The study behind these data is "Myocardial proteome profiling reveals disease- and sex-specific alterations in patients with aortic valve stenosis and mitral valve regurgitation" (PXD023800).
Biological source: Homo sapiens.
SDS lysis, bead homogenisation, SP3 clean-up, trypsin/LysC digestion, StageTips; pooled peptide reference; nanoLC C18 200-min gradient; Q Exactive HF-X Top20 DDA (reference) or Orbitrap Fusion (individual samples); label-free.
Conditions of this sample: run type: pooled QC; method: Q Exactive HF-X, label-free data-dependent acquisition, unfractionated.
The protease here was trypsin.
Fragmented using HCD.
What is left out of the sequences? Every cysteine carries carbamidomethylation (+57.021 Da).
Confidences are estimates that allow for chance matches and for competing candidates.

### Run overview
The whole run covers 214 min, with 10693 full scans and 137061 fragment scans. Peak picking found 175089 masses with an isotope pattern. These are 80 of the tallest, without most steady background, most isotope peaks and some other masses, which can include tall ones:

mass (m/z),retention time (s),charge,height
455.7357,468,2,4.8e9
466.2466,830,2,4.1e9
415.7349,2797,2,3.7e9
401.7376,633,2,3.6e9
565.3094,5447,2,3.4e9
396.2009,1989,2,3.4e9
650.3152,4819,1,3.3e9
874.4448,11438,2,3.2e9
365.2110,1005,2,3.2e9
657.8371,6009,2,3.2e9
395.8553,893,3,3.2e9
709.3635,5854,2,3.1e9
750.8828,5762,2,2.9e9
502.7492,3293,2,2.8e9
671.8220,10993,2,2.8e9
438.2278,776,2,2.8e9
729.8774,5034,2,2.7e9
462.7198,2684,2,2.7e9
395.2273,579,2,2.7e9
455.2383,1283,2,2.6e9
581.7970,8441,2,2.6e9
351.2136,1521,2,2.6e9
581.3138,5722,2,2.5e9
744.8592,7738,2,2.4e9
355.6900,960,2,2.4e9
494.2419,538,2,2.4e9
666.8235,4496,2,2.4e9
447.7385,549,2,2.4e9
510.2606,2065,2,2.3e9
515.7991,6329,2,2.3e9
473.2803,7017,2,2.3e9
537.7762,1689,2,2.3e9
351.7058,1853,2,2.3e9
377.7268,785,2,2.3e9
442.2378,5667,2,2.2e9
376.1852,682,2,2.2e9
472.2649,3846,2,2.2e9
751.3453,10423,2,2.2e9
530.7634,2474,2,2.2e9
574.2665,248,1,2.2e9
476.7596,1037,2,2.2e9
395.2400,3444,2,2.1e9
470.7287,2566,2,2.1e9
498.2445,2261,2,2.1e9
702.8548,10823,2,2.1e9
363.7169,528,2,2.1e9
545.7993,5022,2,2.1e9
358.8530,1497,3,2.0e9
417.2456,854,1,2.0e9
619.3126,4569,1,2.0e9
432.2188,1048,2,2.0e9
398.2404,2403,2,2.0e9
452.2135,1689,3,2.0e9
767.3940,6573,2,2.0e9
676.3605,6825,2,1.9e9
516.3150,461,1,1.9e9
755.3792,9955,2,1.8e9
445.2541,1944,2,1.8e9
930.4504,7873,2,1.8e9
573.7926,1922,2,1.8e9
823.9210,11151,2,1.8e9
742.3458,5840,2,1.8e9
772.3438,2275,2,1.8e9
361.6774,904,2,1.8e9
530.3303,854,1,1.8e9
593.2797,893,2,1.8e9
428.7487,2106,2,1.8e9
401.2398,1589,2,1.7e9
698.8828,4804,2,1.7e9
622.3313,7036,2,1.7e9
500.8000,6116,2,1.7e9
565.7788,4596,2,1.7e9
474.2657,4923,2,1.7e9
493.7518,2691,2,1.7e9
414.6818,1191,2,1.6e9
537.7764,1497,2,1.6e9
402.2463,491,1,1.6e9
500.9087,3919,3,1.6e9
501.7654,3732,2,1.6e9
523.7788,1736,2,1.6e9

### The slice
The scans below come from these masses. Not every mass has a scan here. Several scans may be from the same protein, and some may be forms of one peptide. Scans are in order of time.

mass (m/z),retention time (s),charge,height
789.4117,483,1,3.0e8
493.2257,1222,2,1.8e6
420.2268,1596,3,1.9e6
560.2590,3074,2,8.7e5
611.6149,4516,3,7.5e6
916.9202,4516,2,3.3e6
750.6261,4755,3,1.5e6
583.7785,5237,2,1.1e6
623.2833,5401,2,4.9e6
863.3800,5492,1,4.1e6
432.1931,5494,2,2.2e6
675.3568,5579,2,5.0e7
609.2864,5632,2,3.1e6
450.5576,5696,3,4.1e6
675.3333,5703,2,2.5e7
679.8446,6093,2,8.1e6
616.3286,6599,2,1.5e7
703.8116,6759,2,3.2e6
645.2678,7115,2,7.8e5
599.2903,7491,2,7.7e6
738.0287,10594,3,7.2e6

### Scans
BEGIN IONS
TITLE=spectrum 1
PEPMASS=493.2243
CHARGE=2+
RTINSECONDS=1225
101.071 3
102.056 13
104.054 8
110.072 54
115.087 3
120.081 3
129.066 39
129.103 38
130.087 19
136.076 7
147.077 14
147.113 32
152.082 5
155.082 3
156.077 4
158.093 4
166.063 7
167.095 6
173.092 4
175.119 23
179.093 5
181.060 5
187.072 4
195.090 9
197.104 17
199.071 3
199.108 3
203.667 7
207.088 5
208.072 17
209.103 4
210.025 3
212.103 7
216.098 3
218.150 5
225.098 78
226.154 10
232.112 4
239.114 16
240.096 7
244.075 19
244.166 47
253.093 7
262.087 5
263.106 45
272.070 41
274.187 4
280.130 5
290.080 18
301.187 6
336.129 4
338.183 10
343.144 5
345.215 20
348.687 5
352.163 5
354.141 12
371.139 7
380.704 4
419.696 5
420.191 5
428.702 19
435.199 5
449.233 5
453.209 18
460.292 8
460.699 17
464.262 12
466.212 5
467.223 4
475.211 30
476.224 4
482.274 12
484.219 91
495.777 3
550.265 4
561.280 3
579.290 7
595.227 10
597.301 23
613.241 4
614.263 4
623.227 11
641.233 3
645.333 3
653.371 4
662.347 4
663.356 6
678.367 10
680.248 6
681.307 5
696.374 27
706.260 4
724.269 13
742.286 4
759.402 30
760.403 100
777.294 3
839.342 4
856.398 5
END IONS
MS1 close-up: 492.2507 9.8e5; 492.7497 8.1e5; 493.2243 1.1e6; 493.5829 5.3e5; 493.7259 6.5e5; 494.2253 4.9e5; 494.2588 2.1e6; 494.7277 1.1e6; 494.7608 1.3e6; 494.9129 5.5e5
Annotation: 102.056: a(1), 110.072: immonium H, 129.103: y(1)-H2O, 130.087: y(1)-NH3, 147.113: y(1), 226.154: y(2)-H2O, 244.166: y(2), 262.087: a(2), 272.070: b(2)-H2O, 290.080: b(2), 336.129: internal DHT-H2O, 345.215: y(3), 348.687: y(6)++, 352.163: internal VDH, 354.141: internal DHT, 371.139: b(3)-H2O, 419.696: y(7)-H2O++, 420.191: y(7)-NH3++, 428.702: y(7)++, 453.209: internal VDHT, 464.262: y(4)-H2O, 482.274: y(4), 484.219: p-H2O++, 579.290: y(5)-H2O, 597.301: y(5), 613.241: a(5), 623.227: b(5)-H2O, 641.233: b(5), 678.367: y(6)-H2O, 696.374: y(6), 724.269: b(6)-H2O, 742.286: b(6), 839.342: b(7), 856.398: y(7)
Call: ECVDHTPK
Confidence in the match: confident
Source protein: Glutathione S-transferase omega-1 (GSTO1, P78417)

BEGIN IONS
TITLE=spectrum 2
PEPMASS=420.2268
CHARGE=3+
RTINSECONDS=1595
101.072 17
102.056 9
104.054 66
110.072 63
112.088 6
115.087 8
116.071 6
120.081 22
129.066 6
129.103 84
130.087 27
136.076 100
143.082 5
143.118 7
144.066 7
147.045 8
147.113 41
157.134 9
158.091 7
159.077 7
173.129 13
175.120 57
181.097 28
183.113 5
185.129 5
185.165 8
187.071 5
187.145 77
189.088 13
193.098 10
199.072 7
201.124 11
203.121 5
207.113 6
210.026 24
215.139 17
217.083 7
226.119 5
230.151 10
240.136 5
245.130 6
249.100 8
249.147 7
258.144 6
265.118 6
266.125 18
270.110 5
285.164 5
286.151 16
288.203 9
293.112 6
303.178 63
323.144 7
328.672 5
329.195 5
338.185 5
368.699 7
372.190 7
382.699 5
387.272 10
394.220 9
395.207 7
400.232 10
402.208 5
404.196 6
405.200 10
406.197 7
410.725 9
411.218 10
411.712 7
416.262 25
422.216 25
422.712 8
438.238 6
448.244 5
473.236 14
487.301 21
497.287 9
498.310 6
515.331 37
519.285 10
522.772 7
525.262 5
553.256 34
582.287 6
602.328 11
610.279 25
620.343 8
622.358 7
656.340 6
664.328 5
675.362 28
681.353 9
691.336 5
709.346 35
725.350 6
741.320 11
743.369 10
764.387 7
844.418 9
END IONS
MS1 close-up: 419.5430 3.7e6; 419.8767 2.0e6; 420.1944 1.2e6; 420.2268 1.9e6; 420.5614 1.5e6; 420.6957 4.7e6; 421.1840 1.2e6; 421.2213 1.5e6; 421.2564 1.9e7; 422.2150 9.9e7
Annotation: 110.072: immonium H, 129.103: y(1)-H2O, 130.087: y(1)-NH3, 147.113: y(1), 187.145: a(2), 215.139: b(2), 240.136: internal ASV-H2O, 258.144: internal ASV, 328.672: y(6)++, 372.190: y(7)++, 422.712: y(8)++, 473.236: y(9)++, 522.772: y(10)++, 656.340: y(6), 743.369: y(7), 844.418: y(8)
Call: TLVTTSHDASVK
Confidence in the match: probable
Source protein: WD repeat-containing protein 1 (WDR1, O75083)

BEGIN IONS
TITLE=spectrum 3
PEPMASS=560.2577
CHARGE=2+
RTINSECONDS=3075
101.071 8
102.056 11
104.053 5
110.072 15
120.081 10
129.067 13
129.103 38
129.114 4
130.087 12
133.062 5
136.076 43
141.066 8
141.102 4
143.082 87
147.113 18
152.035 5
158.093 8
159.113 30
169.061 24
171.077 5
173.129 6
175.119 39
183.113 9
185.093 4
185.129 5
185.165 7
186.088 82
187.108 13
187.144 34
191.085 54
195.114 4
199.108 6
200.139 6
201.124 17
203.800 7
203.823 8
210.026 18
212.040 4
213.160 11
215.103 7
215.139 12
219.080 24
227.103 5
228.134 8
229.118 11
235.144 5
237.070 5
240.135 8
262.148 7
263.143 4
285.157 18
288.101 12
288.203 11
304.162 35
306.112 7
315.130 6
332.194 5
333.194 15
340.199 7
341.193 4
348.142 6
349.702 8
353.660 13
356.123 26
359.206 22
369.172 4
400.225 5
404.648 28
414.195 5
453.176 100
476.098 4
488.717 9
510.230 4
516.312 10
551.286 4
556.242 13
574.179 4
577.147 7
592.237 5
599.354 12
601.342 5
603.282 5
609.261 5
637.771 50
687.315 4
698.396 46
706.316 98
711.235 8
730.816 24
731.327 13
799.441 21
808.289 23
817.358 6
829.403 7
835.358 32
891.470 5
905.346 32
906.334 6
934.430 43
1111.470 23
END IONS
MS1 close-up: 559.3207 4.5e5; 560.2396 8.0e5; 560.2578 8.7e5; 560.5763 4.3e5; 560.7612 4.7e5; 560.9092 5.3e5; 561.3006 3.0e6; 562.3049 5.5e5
Annotation: 101.071: immonium Q, 102.056: immonium E, 129.114: immonium R, 158.093: a(2), 169.061: b(2)-NH3, 175.119: y(1), 186.088: b(2), 285.157: b(3), 304.162: y(2), 353.660: y(5)++, 414.195: b(4), 592.237: y(4)-NH3, 609.261: y(4), 706.316: y(5), 817.358: y(6)-H2O, 835.358: y(6), 934.430: y(7)
Call: GQVEPW(kyn)DER
Confidence in the match: probable
Source protein: Nidogen-2 (NID2, Q14112)

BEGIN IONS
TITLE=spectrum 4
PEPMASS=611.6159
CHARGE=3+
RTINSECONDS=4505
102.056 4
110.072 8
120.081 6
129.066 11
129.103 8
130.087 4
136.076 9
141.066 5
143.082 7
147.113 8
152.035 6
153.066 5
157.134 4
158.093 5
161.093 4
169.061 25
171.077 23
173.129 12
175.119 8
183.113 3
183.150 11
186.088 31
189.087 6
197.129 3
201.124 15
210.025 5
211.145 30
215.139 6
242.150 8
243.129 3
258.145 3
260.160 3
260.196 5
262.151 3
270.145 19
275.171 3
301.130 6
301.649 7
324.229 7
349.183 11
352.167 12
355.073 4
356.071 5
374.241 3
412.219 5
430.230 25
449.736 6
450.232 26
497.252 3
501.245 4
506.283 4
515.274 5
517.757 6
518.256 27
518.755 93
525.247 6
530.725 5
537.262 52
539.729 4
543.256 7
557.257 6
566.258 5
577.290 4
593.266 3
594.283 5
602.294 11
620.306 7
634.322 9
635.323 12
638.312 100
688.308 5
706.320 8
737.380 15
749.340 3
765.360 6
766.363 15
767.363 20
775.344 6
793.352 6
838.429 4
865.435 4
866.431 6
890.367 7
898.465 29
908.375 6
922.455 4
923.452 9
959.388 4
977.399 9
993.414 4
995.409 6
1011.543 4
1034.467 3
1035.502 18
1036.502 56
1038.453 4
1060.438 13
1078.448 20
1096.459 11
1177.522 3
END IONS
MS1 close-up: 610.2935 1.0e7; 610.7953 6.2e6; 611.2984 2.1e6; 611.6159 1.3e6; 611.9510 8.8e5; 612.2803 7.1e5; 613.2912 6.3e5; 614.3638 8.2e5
Annotation: 102.056: a(1), 110.072: immonium H, 136.076: immonium Y, 158.093: y(1)-NH3, 175.119: y(1), 215.139: a(2), 262.151: y(2), 349.183: y(3), 450.232: y(4), 525.247: b(4)-H2O, 537.262: y(5), 539.729: b(9)-H2O++, 543.256: b(4), 620.306: y(6)-H2O, 638.312: y(6), 688.308: b(5)-H2O, 706.320: b(5), 737.380: y(7), 765.360: a(6), 775.344: b(6)-H2O, 793.352: b(6), 838.429: y(8), 890.367: b(7)-H2O, 908.375: b(7), 977.399: b(8)-H2O, 995.409: b(8), 1078.448: b(9)-H2O, 1096.459: b(9), 1177.522: b(10)-H2O
Call: ELYHYSDSTVTSTSSR
Confidence in the match: confident
Source protein: Nidogen-2 (NID2, Q14112)

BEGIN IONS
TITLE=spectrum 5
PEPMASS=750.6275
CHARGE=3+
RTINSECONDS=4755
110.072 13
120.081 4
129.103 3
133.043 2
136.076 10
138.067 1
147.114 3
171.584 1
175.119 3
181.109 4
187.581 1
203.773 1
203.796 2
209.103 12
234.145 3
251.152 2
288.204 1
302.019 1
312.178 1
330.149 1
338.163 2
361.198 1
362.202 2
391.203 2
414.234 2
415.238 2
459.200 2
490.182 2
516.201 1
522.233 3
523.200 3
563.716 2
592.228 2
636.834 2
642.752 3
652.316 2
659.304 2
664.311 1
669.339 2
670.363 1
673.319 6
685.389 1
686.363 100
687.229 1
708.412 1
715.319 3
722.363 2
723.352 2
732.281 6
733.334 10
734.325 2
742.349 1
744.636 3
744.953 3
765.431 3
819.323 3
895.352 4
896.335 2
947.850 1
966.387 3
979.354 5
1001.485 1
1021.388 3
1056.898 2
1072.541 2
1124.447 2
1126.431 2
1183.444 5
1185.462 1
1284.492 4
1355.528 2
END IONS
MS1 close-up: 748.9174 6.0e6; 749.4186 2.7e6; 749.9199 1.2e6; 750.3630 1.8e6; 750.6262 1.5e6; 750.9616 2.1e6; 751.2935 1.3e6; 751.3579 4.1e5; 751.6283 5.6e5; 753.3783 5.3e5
Annotation: 110.072: immonium H, 120.081: immonium F, 129.103: y(1)-H2O, 133.043: immonium C(cam), 136.076: immonium Y, 147.114: y(1), 181.109: a(2), 209.103: b(2), 234.145: y(2), 330.149: y(5)++, 338.163: b(3)-H2O, 362.202: y(3), 490.182: y(7)++, 516.201: b(4), 522.233: y(4), 563.716: y(8)++, 592.228: y(9)++, 642.752: y(10)++, 659.304: y(5), 732.281: b(6), 744.953: p-NH3+++, 819.323: y(6), 895.352: b(7), 947.850: y(15)++, 966.387: b(8), 979.354: y(7), 1021.388: y(16)++, 1056.898: y(17)++, 1124.447: b(10), 1126.431: y(8), 1183.444: y(9), 1284.492: y(10), 1355.528: y(11)
Call: HAFCTDYATGFCCHCQSK
Confidence in the match: confident
Source protein: Nidogen-2 (NID2, Q14112)

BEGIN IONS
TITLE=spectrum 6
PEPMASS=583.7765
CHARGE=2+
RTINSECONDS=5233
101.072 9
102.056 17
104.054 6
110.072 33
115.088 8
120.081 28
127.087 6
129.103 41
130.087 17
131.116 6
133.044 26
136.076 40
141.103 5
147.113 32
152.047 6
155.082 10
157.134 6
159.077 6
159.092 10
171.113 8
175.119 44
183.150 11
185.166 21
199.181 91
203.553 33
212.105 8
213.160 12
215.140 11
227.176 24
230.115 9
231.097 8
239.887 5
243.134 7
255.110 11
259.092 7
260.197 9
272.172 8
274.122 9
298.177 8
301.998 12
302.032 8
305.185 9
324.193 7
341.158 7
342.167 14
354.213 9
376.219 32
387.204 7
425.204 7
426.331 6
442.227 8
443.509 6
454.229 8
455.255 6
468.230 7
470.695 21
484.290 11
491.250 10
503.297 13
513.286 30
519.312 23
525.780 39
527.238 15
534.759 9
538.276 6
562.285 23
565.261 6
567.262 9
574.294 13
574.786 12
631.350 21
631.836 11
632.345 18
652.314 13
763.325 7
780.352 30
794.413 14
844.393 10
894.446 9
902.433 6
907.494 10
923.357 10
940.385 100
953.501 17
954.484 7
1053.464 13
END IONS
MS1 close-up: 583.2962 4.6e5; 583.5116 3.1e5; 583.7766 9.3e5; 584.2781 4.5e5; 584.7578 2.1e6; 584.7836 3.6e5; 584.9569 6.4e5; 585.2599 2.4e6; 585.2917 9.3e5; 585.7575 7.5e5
Annotation: 129.103: y(1)-H2O, 130.087: y(1)-NH3, 133.044: immonium C(cam), 147.113: y(1), 159.092: immonium W, 199.181: a(2), 212.105: internal AGT-H2O, 227.176: b(2), 230.115: internal AGT, 305.185: y(3), 376.219: y(4), 387.204: b(3), 470.695: y(8)++, 491.250: y(5), 527.238: y(9)++, 562.285: y(6), 763.325: y(7)-NH3, 780.352: y(7), 923.357: y(8)-NH3, 940.385: y(8), 1053.464: y(9)
Call: LLCW(diox)ADAGTK
Confidence in the match: probable
Source protein: Nidogen-2 (NID2, Q14112)

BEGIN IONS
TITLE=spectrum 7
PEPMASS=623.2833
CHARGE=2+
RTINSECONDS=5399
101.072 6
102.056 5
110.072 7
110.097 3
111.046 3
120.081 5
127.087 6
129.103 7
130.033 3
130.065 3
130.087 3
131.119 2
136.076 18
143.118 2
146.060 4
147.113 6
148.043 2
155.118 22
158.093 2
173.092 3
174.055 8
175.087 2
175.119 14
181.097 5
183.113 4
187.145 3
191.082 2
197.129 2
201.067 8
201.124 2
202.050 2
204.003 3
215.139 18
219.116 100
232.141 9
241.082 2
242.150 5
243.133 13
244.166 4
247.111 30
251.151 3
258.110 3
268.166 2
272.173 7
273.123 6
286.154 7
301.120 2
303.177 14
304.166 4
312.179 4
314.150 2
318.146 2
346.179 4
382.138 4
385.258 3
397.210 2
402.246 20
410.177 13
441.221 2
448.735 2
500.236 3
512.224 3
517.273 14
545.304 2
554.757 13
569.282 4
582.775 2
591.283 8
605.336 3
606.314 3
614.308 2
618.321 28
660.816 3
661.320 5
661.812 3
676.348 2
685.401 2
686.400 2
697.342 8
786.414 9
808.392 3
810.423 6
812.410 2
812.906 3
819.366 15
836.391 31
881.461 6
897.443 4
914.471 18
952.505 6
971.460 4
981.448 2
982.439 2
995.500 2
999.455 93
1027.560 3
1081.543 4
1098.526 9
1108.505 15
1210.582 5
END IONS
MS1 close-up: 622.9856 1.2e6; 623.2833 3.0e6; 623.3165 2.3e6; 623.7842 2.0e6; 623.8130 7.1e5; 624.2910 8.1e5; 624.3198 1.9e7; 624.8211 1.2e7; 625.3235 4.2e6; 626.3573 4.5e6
Annotation: 136.076: immonium Y, 158.093: y(1)-NH3, 175.119: y(1), 183.113: b(2)-CH4SO, 219.116: a(2), 232.141: y(2), 247.111: b(2), 286.154: y(3)-NH3, 303.177: y(3), 346.179: b(3)-CH4SO, 382.138: internal YW(diox), 402.246: y(4), 410.177: b(3), 500.236: y(8)++, 517.273: y(5), 591.283: p-CH4SO++, 618.321: y(6), 819.366: y(7)-NH3, 836.391: y(7), 981.448: y(8)-H2O, 999.455: y(8), 1098.526: y(9)
Call: M(ox)VYW(diox)TDVAGR
Confidence in the match: probable
Source protein: Nidogen-2 (NID2, Q14112)

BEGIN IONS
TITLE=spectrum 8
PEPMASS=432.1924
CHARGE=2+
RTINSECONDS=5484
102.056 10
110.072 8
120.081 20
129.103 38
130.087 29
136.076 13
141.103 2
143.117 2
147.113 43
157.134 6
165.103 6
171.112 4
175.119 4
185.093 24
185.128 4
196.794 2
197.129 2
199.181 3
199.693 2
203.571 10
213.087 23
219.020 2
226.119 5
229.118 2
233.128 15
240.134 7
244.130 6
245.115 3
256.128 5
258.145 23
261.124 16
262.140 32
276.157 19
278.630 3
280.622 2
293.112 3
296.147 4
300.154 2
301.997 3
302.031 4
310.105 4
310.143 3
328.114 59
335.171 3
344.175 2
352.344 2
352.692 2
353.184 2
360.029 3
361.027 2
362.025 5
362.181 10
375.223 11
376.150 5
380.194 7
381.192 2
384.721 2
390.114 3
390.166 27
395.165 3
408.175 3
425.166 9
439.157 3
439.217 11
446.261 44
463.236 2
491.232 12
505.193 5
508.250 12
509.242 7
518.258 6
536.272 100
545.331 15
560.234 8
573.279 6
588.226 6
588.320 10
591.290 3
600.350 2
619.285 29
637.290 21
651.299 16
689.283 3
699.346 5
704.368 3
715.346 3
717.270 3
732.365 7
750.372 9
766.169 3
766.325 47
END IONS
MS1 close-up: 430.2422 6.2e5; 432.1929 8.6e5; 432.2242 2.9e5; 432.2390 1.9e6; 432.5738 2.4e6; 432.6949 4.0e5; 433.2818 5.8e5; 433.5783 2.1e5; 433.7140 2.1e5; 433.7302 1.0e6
Annotation: 102.056: immonium E, 129.103: y(1)-H2O, 130.087: y(1)-NH3, 136.076: immonium Y, 147.113: y(1), 185.093: a(2), 213.087: b(2), 233.128: internal PY-CO, 258.145: y(2)-H2O, 261.124: internal PY, 276.157: y(2), 293.112: internal YE, 310.105: b(3)-H2O, 328.114: b(3), 376.150: internal DPY, 390.166: internal PYE, 425.166: b(4), 439.217: y(3), 505.193: internal DPYE, 518.258: y(4)-H2O, 536.272: y(4), 560.234: a(5), 588.226: b(5), 651.299: y(5), 717.270: b(6), 766.325: y(6)
Call: PDDPYEK
Confidence in the match: confident
Source protein: Glutathione S-transferase omega-1 (GSTO1, P78417)

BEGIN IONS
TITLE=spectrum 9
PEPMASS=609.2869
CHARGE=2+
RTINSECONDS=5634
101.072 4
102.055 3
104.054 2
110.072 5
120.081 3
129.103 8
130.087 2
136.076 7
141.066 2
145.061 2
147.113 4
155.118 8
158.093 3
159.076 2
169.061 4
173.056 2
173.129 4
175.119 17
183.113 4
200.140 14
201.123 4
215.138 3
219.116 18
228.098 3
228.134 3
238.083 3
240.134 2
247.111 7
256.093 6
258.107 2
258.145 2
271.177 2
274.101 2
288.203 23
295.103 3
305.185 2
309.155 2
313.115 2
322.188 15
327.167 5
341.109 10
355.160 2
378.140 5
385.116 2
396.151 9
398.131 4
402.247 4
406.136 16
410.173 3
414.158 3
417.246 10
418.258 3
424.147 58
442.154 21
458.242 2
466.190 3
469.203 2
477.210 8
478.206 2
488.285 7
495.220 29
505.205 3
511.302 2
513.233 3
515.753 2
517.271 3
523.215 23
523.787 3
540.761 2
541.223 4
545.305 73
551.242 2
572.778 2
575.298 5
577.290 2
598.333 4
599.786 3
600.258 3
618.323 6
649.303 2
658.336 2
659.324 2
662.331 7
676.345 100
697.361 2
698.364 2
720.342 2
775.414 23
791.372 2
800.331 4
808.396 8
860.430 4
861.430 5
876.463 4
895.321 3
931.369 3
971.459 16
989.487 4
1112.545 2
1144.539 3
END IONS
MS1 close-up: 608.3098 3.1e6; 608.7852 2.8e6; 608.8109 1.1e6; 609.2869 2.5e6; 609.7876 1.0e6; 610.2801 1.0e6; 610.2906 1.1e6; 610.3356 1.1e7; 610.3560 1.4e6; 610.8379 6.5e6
Annotation: 104.054: immonium M, 136.076: immonium Y, 158.093: y(1)-NH3, 175.119: y(1), 183.113: b(2)-CH4SO, 219.116: a(2), 247.111: b(2), 402.247: y(4), 410.173: b(3), 517.271: y(5), 577.290: p-CH4SO++, 600.258: b(4), 618.323: y(6), 791.372: y(7)-NH3, 808.396: y(7), 971.459: y(8)
Call: M(ox)VYW(kyn)TDVAGR
Confidence in the match: possible
Source protein: Nidogen-2 (NID2, Q14112), if the peptide is right

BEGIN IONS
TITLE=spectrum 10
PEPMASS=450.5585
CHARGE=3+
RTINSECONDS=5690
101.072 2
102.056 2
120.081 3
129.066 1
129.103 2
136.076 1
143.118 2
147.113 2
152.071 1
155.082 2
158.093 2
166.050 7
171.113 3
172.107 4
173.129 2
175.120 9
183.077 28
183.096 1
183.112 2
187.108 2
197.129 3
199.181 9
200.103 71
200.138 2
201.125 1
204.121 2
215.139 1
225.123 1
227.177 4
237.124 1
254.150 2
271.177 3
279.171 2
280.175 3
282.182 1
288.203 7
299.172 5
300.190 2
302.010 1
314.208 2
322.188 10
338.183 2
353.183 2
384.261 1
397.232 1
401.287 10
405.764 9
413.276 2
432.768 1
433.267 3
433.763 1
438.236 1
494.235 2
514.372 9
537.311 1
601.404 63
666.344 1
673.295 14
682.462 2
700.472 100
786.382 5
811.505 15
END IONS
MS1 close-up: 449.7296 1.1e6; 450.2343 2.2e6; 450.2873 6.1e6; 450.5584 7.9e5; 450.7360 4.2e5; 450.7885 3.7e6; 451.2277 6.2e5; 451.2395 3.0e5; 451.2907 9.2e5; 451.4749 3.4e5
Annotation: 101.072: immonium Q, 102.056: a(1), 129.103: y(1)-H2O, 147.113: y(1), 215.139: a(2), 225.123: b(2)-H2O, 353.183: b(3)-H2O, 438.236: y(3), 537.311: y(4), 666.344: y(5)
Call: ELQPSEEVTW(kyn)K
Confidence in the match: possible
Source protein: NADH dehydrogenase [ubiquinone] 1 beta subcomplex subunit 1 (NDUFB1, O75438), if the peptide is right

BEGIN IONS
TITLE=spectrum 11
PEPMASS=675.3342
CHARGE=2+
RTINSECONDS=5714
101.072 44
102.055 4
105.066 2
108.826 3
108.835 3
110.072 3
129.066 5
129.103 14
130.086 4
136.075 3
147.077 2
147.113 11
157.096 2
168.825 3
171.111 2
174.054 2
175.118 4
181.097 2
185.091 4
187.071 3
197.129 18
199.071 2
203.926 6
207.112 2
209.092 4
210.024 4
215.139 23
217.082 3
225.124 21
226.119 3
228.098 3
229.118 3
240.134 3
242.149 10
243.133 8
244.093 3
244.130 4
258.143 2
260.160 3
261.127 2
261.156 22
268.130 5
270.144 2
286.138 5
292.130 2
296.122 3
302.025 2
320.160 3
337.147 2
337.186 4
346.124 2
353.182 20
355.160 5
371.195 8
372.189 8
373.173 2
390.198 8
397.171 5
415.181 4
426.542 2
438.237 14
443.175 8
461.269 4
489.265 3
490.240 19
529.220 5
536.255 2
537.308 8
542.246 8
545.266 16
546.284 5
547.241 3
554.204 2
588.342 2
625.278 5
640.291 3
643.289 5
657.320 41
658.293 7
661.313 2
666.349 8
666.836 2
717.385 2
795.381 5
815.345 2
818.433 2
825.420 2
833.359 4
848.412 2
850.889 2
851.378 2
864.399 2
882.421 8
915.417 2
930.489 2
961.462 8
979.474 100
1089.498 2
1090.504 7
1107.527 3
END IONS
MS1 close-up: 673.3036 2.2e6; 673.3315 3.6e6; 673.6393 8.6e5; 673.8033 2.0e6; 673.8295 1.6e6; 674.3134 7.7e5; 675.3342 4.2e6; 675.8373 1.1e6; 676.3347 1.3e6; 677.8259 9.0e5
Annotation: 101.072: immonium Q, 102.055: a(1), 129.103: y(1)-H2O, 130.086: y(1)-NH3, 147.113: y(1), 157.096: internal PS-CO, 185.091: internal PS, 199.071: internal SE-H2O, 215.139: a(2), 217.082: internal SE, 225.124: b(2)-H2O, 226.119: internal QP, 229.118: internal EV, 242.149: internal LQ, 243.133: b(2), 292.130: internal TW(kyn), 320.160: y(2)-NH3, 337.186: y(2), 346.124: internal SEE, 353.182: b(3)-H2O, 371.195: b(3), 438.237: y(3), 443.175: internal PSEE, 490.240: y(8)++, 537.308: y(4), 542.246: internal PSEEV, 545.266: y(9)-H2O++, 643.289: internal PSEEVT, 666.349: y(5), 795.381: y(6), 864.399: y(7)-H2O, 882.421: y(7), 961.462: y(8)-H2O, 979.474: y(8), 1090.504: y(9)-NH3, 1107.527: y(9)
Call: ELQPSEEVTW(kyn)K
Confidence in the match: probable
Source protein: NADH dehydrogenase [ubiquinone] 1 beta subcomplex subunit 1 (NDUFB1, O75438)

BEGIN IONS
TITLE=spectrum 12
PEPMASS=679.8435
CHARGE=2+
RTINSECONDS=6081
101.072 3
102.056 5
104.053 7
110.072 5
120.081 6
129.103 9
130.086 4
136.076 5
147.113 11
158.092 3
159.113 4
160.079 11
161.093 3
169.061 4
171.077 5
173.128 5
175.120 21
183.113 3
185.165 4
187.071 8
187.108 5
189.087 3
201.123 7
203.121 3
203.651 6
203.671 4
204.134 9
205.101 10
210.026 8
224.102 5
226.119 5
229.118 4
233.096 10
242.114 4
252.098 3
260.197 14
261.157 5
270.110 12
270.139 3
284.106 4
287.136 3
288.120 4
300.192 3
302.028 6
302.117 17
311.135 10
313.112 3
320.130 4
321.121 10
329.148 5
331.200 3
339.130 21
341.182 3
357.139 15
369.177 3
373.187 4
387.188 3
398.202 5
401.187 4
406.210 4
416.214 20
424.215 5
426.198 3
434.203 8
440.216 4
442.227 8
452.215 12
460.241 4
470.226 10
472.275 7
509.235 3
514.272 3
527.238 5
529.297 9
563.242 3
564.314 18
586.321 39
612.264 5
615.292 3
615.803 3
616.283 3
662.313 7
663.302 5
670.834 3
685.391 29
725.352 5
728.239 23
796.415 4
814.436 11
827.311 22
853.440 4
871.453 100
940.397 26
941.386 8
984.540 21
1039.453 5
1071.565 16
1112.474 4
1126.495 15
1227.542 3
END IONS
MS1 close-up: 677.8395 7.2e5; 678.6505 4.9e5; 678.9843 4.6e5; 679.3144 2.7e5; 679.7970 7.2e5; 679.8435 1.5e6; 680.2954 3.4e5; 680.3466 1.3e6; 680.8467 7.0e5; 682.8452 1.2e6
Annotation: 102.056: a(1), 129.103: y(1)-H2O, 130.086: y(1)-NH3, 147.113: y(1), 169.061: b(2)-H2O, 187.071: b(2), 260.197: y(2), 270.110: b(3)-H2O, 288.120: b(3), 357.139: b(4)-H2O, 387.188: internal SLGE, 470.226: b(5)-H2O, 472.275: y(4), 529.297: y(5), 586.321: y(6), 670.834: p-H2O++, 685.391: y(7), 796.415: y(8)-H2O, 814.436: y(8), 853.440: y(9)-H2O, 871.453: y(9), 984.540: y(10), 1071.565: y(11)
Call: EGTSLGEVGGPDLK
Confidence in the match: confident
Source protein: Nidogen-2 (NID2, Q14112)

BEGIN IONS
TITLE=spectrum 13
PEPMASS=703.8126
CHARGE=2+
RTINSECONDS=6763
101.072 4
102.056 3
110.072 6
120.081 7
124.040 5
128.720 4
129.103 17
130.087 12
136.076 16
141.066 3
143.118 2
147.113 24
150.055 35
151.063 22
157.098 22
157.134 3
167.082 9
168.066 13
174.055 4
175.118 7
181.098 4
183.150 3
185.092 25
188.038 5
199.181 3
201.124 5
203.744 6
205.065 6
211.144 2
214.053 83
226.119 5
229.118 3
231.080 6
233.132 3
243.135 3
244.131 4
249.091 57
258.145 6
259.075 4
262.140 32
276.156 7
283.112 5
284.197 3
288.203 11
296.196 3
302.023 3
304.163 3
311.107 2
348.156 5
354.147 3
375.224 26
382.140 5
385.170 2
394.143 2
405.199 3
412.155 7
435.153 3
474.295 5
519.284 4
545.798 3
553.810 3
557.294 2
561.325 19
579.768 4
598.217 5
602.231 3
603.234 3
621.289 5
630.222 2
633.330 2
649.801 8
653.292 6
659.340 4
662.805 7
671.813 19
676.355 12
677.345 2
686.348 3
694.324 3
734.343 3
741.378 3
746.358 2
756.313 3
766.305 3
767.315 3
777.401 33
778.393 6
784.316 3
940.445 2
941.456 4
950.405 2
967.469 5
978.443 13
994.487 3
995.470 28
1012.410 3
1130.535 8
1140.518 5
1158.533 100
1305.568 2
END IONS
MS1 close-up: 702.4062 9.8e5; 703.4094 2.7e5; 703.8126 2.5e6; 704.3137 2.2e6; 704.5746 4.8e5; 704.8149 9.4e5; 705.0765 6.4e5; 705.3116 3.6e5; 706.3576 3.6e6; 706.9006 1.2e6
Annotation: 129.103: y(1)-H2O, 130.087: y(1)-NH3, 136.076: immonium Y, 147.113: y(1), 185.092: b(2)-CH4SO, 201.124: internal LD-CO, 229.118: internal LD, 231.080: b(2)-H2O, 244.131: y(2)-H2O, 249.091: b(2), 262.140: y(2), 283.112: internal M(ox)Y-CO, 311.107: internal M(ox)Y, 348.156: b(3)-CH4SO, 354.147: internal YW(diox)-CO, 375.224: y(3), 382.140: internal YW(diox), 394.143: b(3)-H2O, 412.155: b(3), 435.153: internal W(diox)TD, 474.295: y(4), 561.325: y(5), 579.768: y(9)++, 598.217: internal YW(diox)TD, 602.231: a(4), 621.289: y(10)-CH4SO++, 630.222: b(4), 653.292: y(10)++, 671.813: p-CH4SO++, 676.355: y(6), 777.401: y(7), 978.443: y(8)-NH3, 995.470: y(8), 1140.518: y(9)-H2O, 1158.533: y(9), 1305.568: y(10)
Call: TM(ox)YW(diox)TDSVLDK
Confidence in the match: probable
Source protein: Nidogen-2 (NID2, Q14112)

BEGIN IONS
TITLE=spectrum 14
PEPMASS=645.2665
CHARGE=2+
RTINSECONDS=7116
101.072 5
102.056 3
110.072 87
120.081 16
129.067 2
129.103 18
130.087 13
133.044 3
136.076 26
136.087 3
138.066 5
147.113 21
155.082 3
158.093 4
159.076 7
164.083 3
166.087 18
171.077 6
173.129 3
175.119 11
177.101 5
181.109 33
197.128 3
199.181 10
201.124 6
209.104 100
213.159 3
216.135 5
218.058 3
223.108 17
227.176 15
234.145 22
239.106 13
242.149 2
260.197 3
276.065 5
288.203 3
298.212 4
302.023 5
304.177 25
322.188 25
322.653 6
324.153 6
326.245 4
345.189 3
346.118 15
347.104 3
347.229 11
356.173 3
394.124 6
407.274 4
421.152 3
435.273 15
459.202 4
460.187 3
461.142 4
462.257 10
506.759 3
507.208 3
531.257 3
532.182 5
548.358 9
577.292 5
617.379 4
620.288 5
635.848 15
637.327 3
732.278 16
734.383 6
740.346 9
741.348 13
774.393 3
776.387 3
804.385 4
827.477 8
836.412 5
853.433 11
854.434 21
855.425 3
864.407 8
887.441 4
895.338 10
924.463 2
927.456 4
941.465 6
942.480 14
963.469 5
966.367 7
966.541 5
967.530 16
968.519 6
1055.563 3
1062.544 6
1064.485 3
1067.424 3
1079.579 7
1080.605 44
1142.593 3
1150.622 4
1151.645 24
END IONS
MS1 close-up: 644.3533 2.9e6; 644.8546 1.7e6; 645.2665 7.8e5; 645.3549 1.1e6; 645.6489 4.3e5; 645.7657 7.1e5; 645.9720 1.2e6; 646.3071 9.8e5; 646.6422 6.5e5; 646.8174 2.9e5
Compared with scan 5, this peptide measures about 960.34 Da lighter. The peaks in common include that scan's b(2), b(6), b(7) and b(8). Shifted by that mass: that scan's y(8) to 166.087 (y(1) here), y(9) to 223.108 (y(2) here), y(10) to 324.153 (y(3) here).
Annotation: 110.072: immonium H, 120.081: immonium F, 133.044: immonium C(cam), 136.076: immonium Y, 166.087: y(1), 181.109: a(2), 209.104: b(2), 223.108: y(2), 324.153: y(3), 356.173: b(3), 732.278: b(6), 895.338: b(7), 966.367: b(8), 1067.424: b(9)
Call: HAFCTDYATGF
Confidence in the match: confident
Source protein: Nidogen-2 (NID2, Q14112)

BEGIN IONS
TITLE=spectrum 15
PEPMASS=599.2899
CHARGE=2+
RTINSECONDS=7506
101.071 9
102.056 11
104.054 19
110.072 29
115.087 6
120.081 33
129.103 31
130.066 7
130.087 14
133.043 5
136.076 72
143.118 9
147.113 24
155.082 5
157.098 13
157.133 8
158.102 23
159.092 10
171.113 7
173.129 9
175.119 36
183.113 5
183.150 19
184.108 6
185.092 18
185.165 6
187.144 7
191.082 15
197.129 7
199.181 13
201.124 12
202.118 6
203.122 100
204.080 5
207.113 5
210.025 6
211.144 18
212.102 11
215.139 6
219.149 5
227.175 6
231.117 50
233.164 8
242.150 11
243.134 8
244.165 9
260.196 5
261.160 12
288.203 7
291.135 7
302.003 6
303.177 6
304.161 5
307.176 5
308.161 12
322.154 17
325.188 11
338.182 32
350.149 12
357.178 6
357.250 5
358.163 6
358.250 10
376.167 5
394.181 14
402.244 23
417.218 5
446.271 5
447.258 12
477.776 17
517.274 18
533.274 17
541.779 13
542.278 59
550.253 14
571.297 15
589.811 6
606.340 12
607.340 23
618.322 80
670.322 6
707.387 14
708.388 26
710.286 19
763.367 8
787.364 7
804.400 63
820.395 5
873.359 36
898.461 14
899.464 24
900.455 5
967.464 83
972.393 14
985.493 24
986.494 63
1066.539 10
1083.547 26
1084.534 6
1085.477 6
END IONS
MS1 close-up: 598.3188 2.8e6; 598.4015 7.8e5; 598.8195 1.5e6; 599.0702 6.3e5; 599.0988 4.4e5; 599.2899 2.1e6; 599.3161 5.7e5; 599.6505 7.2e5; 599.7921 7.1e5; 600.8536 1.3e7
Relative to scan 7, the neutral mass is about 47.99 Da lighter. The peaks in common include that scan's y(1), y(3), y(4), y(5) and y(6).
Annotation: 104.054: immonium M, 136.076: immonium Y, 159.092: immonium W, 175.119: y(1), 203.122: a(2), 231.117: b(2), 303.177: y(3), 376.167: b(3)-H2O, 394.181: b(3), 402.244: y(4), 517.274: y(5), 618.322: y(6), 804.400: y(7), 967.464: y(8), 1066.539: y(9)
Call: MVYWTDVAGR
Confidence in the match: confident
Source protein: Nidogen-2 (NID2, Q14112)

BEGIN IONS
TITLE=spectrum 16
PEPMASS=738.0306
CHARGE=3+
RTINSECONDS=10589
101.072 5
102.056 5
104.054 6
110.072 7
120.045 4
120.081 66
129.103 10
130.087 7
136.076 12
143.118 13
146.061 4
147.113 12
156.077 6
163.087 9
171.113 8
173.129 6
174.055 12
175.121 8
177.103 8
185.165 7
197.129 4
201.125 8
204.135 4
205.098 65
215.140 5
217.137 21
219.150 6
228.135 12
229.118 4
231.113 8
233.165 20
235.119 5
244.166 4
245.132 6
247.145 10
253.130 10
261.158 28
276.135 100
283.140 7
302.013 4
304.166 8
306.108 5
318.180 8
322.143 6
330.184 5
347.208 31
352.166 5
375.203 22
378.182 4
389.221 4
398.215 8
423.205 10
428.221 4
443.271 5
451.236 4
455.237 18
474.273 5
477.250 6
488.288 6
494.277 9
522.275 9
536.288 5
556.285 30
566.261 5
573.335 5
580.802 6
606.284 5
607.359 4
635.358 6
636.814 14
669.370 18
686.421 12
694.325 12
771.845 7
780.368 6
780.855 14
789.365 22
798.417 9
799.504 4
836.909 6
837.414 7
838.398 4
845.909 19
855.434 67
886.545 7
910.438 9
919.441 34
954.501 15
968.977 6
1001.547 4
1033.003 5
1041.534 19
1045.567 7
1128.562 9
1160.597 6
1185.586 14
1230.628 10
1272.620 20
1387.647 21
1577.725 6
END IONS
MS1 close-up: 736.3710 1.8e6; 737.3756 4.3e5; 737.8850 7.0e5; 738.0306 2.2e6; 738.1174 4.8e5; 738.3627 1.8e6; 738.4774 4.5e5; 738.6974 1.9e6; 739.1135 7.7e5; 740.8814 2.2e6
Annotation: 102.056: immonium E, 110.072: immonium H, 120.081: immonium F, 129.103: y(1)-H2O, 130.087: y(1)-NH3, 143.118: internal AV-CO, 147.113: y(1), 171.113: internal AV, 177.103: a(2), 197.129: internal IT-H2O, 205.098: b(2), 215.140: internal IT, 219.150: internal VF-CO, 228.135: internal GAV, 247.145: internal VF, 261.158: y(2), 276.135: b(3), 304.166: internal LW(kyn), 306.108: internal W(kyn)D, 318.180: internal AVF, 347.208: a(4), 375.203: b(4), 398.215: y(3), 428.221: y(8)++, 451.236: internal FLW(kyn), 455.237: y(4), 494.277: a(5), 522.275: b(5), 556.285: y(5), 566.261: internal FLW(kyn)D, 607.359: a(6), 635.358: b(6), 636.814: y(13)++, 669.370: y(6), 694.325: y(14)++, 780.855: y(15)-NH3++, 789.365: y(15)++, 798.417: y(7), 836.909: y(16)-H2O++, 837.414: y(16)-H2O++ isotope, 845.909: y(16)++, 855.434: y(8), 910.438: y(17)-H2O++, 919.441: y(17)++, 954.501: y(9), 968.977: y(18)++, 1033.003: y(20)++, 1041.534: y(10), 1128.562: y(11), 1185.586: y(12), 1272.620: y(13), 1387.647: y(14), 1577.725: y(15)
Call: FGAVFLW(kyn)DSGSSVGEITGHNK
Confidence in the match: probable
Source protein: WD repeat-containing protein 1 (WDR1, O75083)

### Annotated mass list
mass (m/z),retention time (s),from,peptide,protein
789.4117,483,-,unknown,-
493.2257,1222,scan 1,ECVDHTPK,GSTO1
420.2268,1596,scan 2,TLVTTSHDASVK,WDR1
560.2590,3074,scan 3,GQVEPW(kyn)DER,NID2
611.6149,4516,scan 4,ELYHYSDSTVTSTSSR,NID2
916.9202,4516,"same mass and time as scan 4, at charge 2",ELYHYSDSTVTSTSSR,NID2
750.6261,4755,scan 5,HAFCTDYATGFCCHCQSK,NID2
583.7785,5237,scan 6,LLCW(diox)ADAGTK,NID2
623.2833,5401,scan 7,M(ox)VYW(diox)TDVAGR,NID2
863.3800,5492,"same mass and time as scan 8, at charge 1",PDDPYEK,GSTO1
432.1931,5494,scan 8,PDDPYEK,GSTO1
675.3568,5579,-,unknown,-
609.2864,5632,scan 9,M(ox)VYW(kyn)TDVAGR (only a guess),"NID2, if the peptide is right"
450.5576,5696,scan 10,ELQPSEEVTW(kyn)K (only a guess),"NDUFB1, if the peptide is right"
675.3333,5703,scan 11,ELQPSEEVTW(kyn)K,NDUFB1
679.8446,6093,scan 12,EGTSLGEVGGPDLK,NID2
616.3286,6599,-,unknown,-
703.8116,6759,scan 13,TM(ox)YW(diox)TDSVLDK,NID2
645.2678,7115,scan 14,HAFCTDYATGF,NID2
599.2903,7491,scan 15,MVYWTDVAGR,NID2
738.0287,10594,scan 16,FGAVFLW(kyn)DSGSSVGEITGHNK,WDR1

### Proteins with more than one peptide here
- Scans 1 and 8: 2 peptides of Glutathione S-transferase omega-1 (GSTO1, P78417). These scans cover residues 104-110 and 191-198 of its 241 residues.
- Scans 2 and 16: 2 peptides of WD repeat-containing protein 1 (WDR1, O75083). These scans cover residues 127-147 and 589-600 of its 606 residues.
- Scans 3, 4, 5, 6, 7, 12, 13, 14 and 15: 8 peptides of Nidogen-2 (NID2, Q14112). These scans cover residues 367-389, 498-515, 668-683, 1155-1164, 1199-1209 and 1287-1296 of its 1375 residues. Scan 9 may belong here too.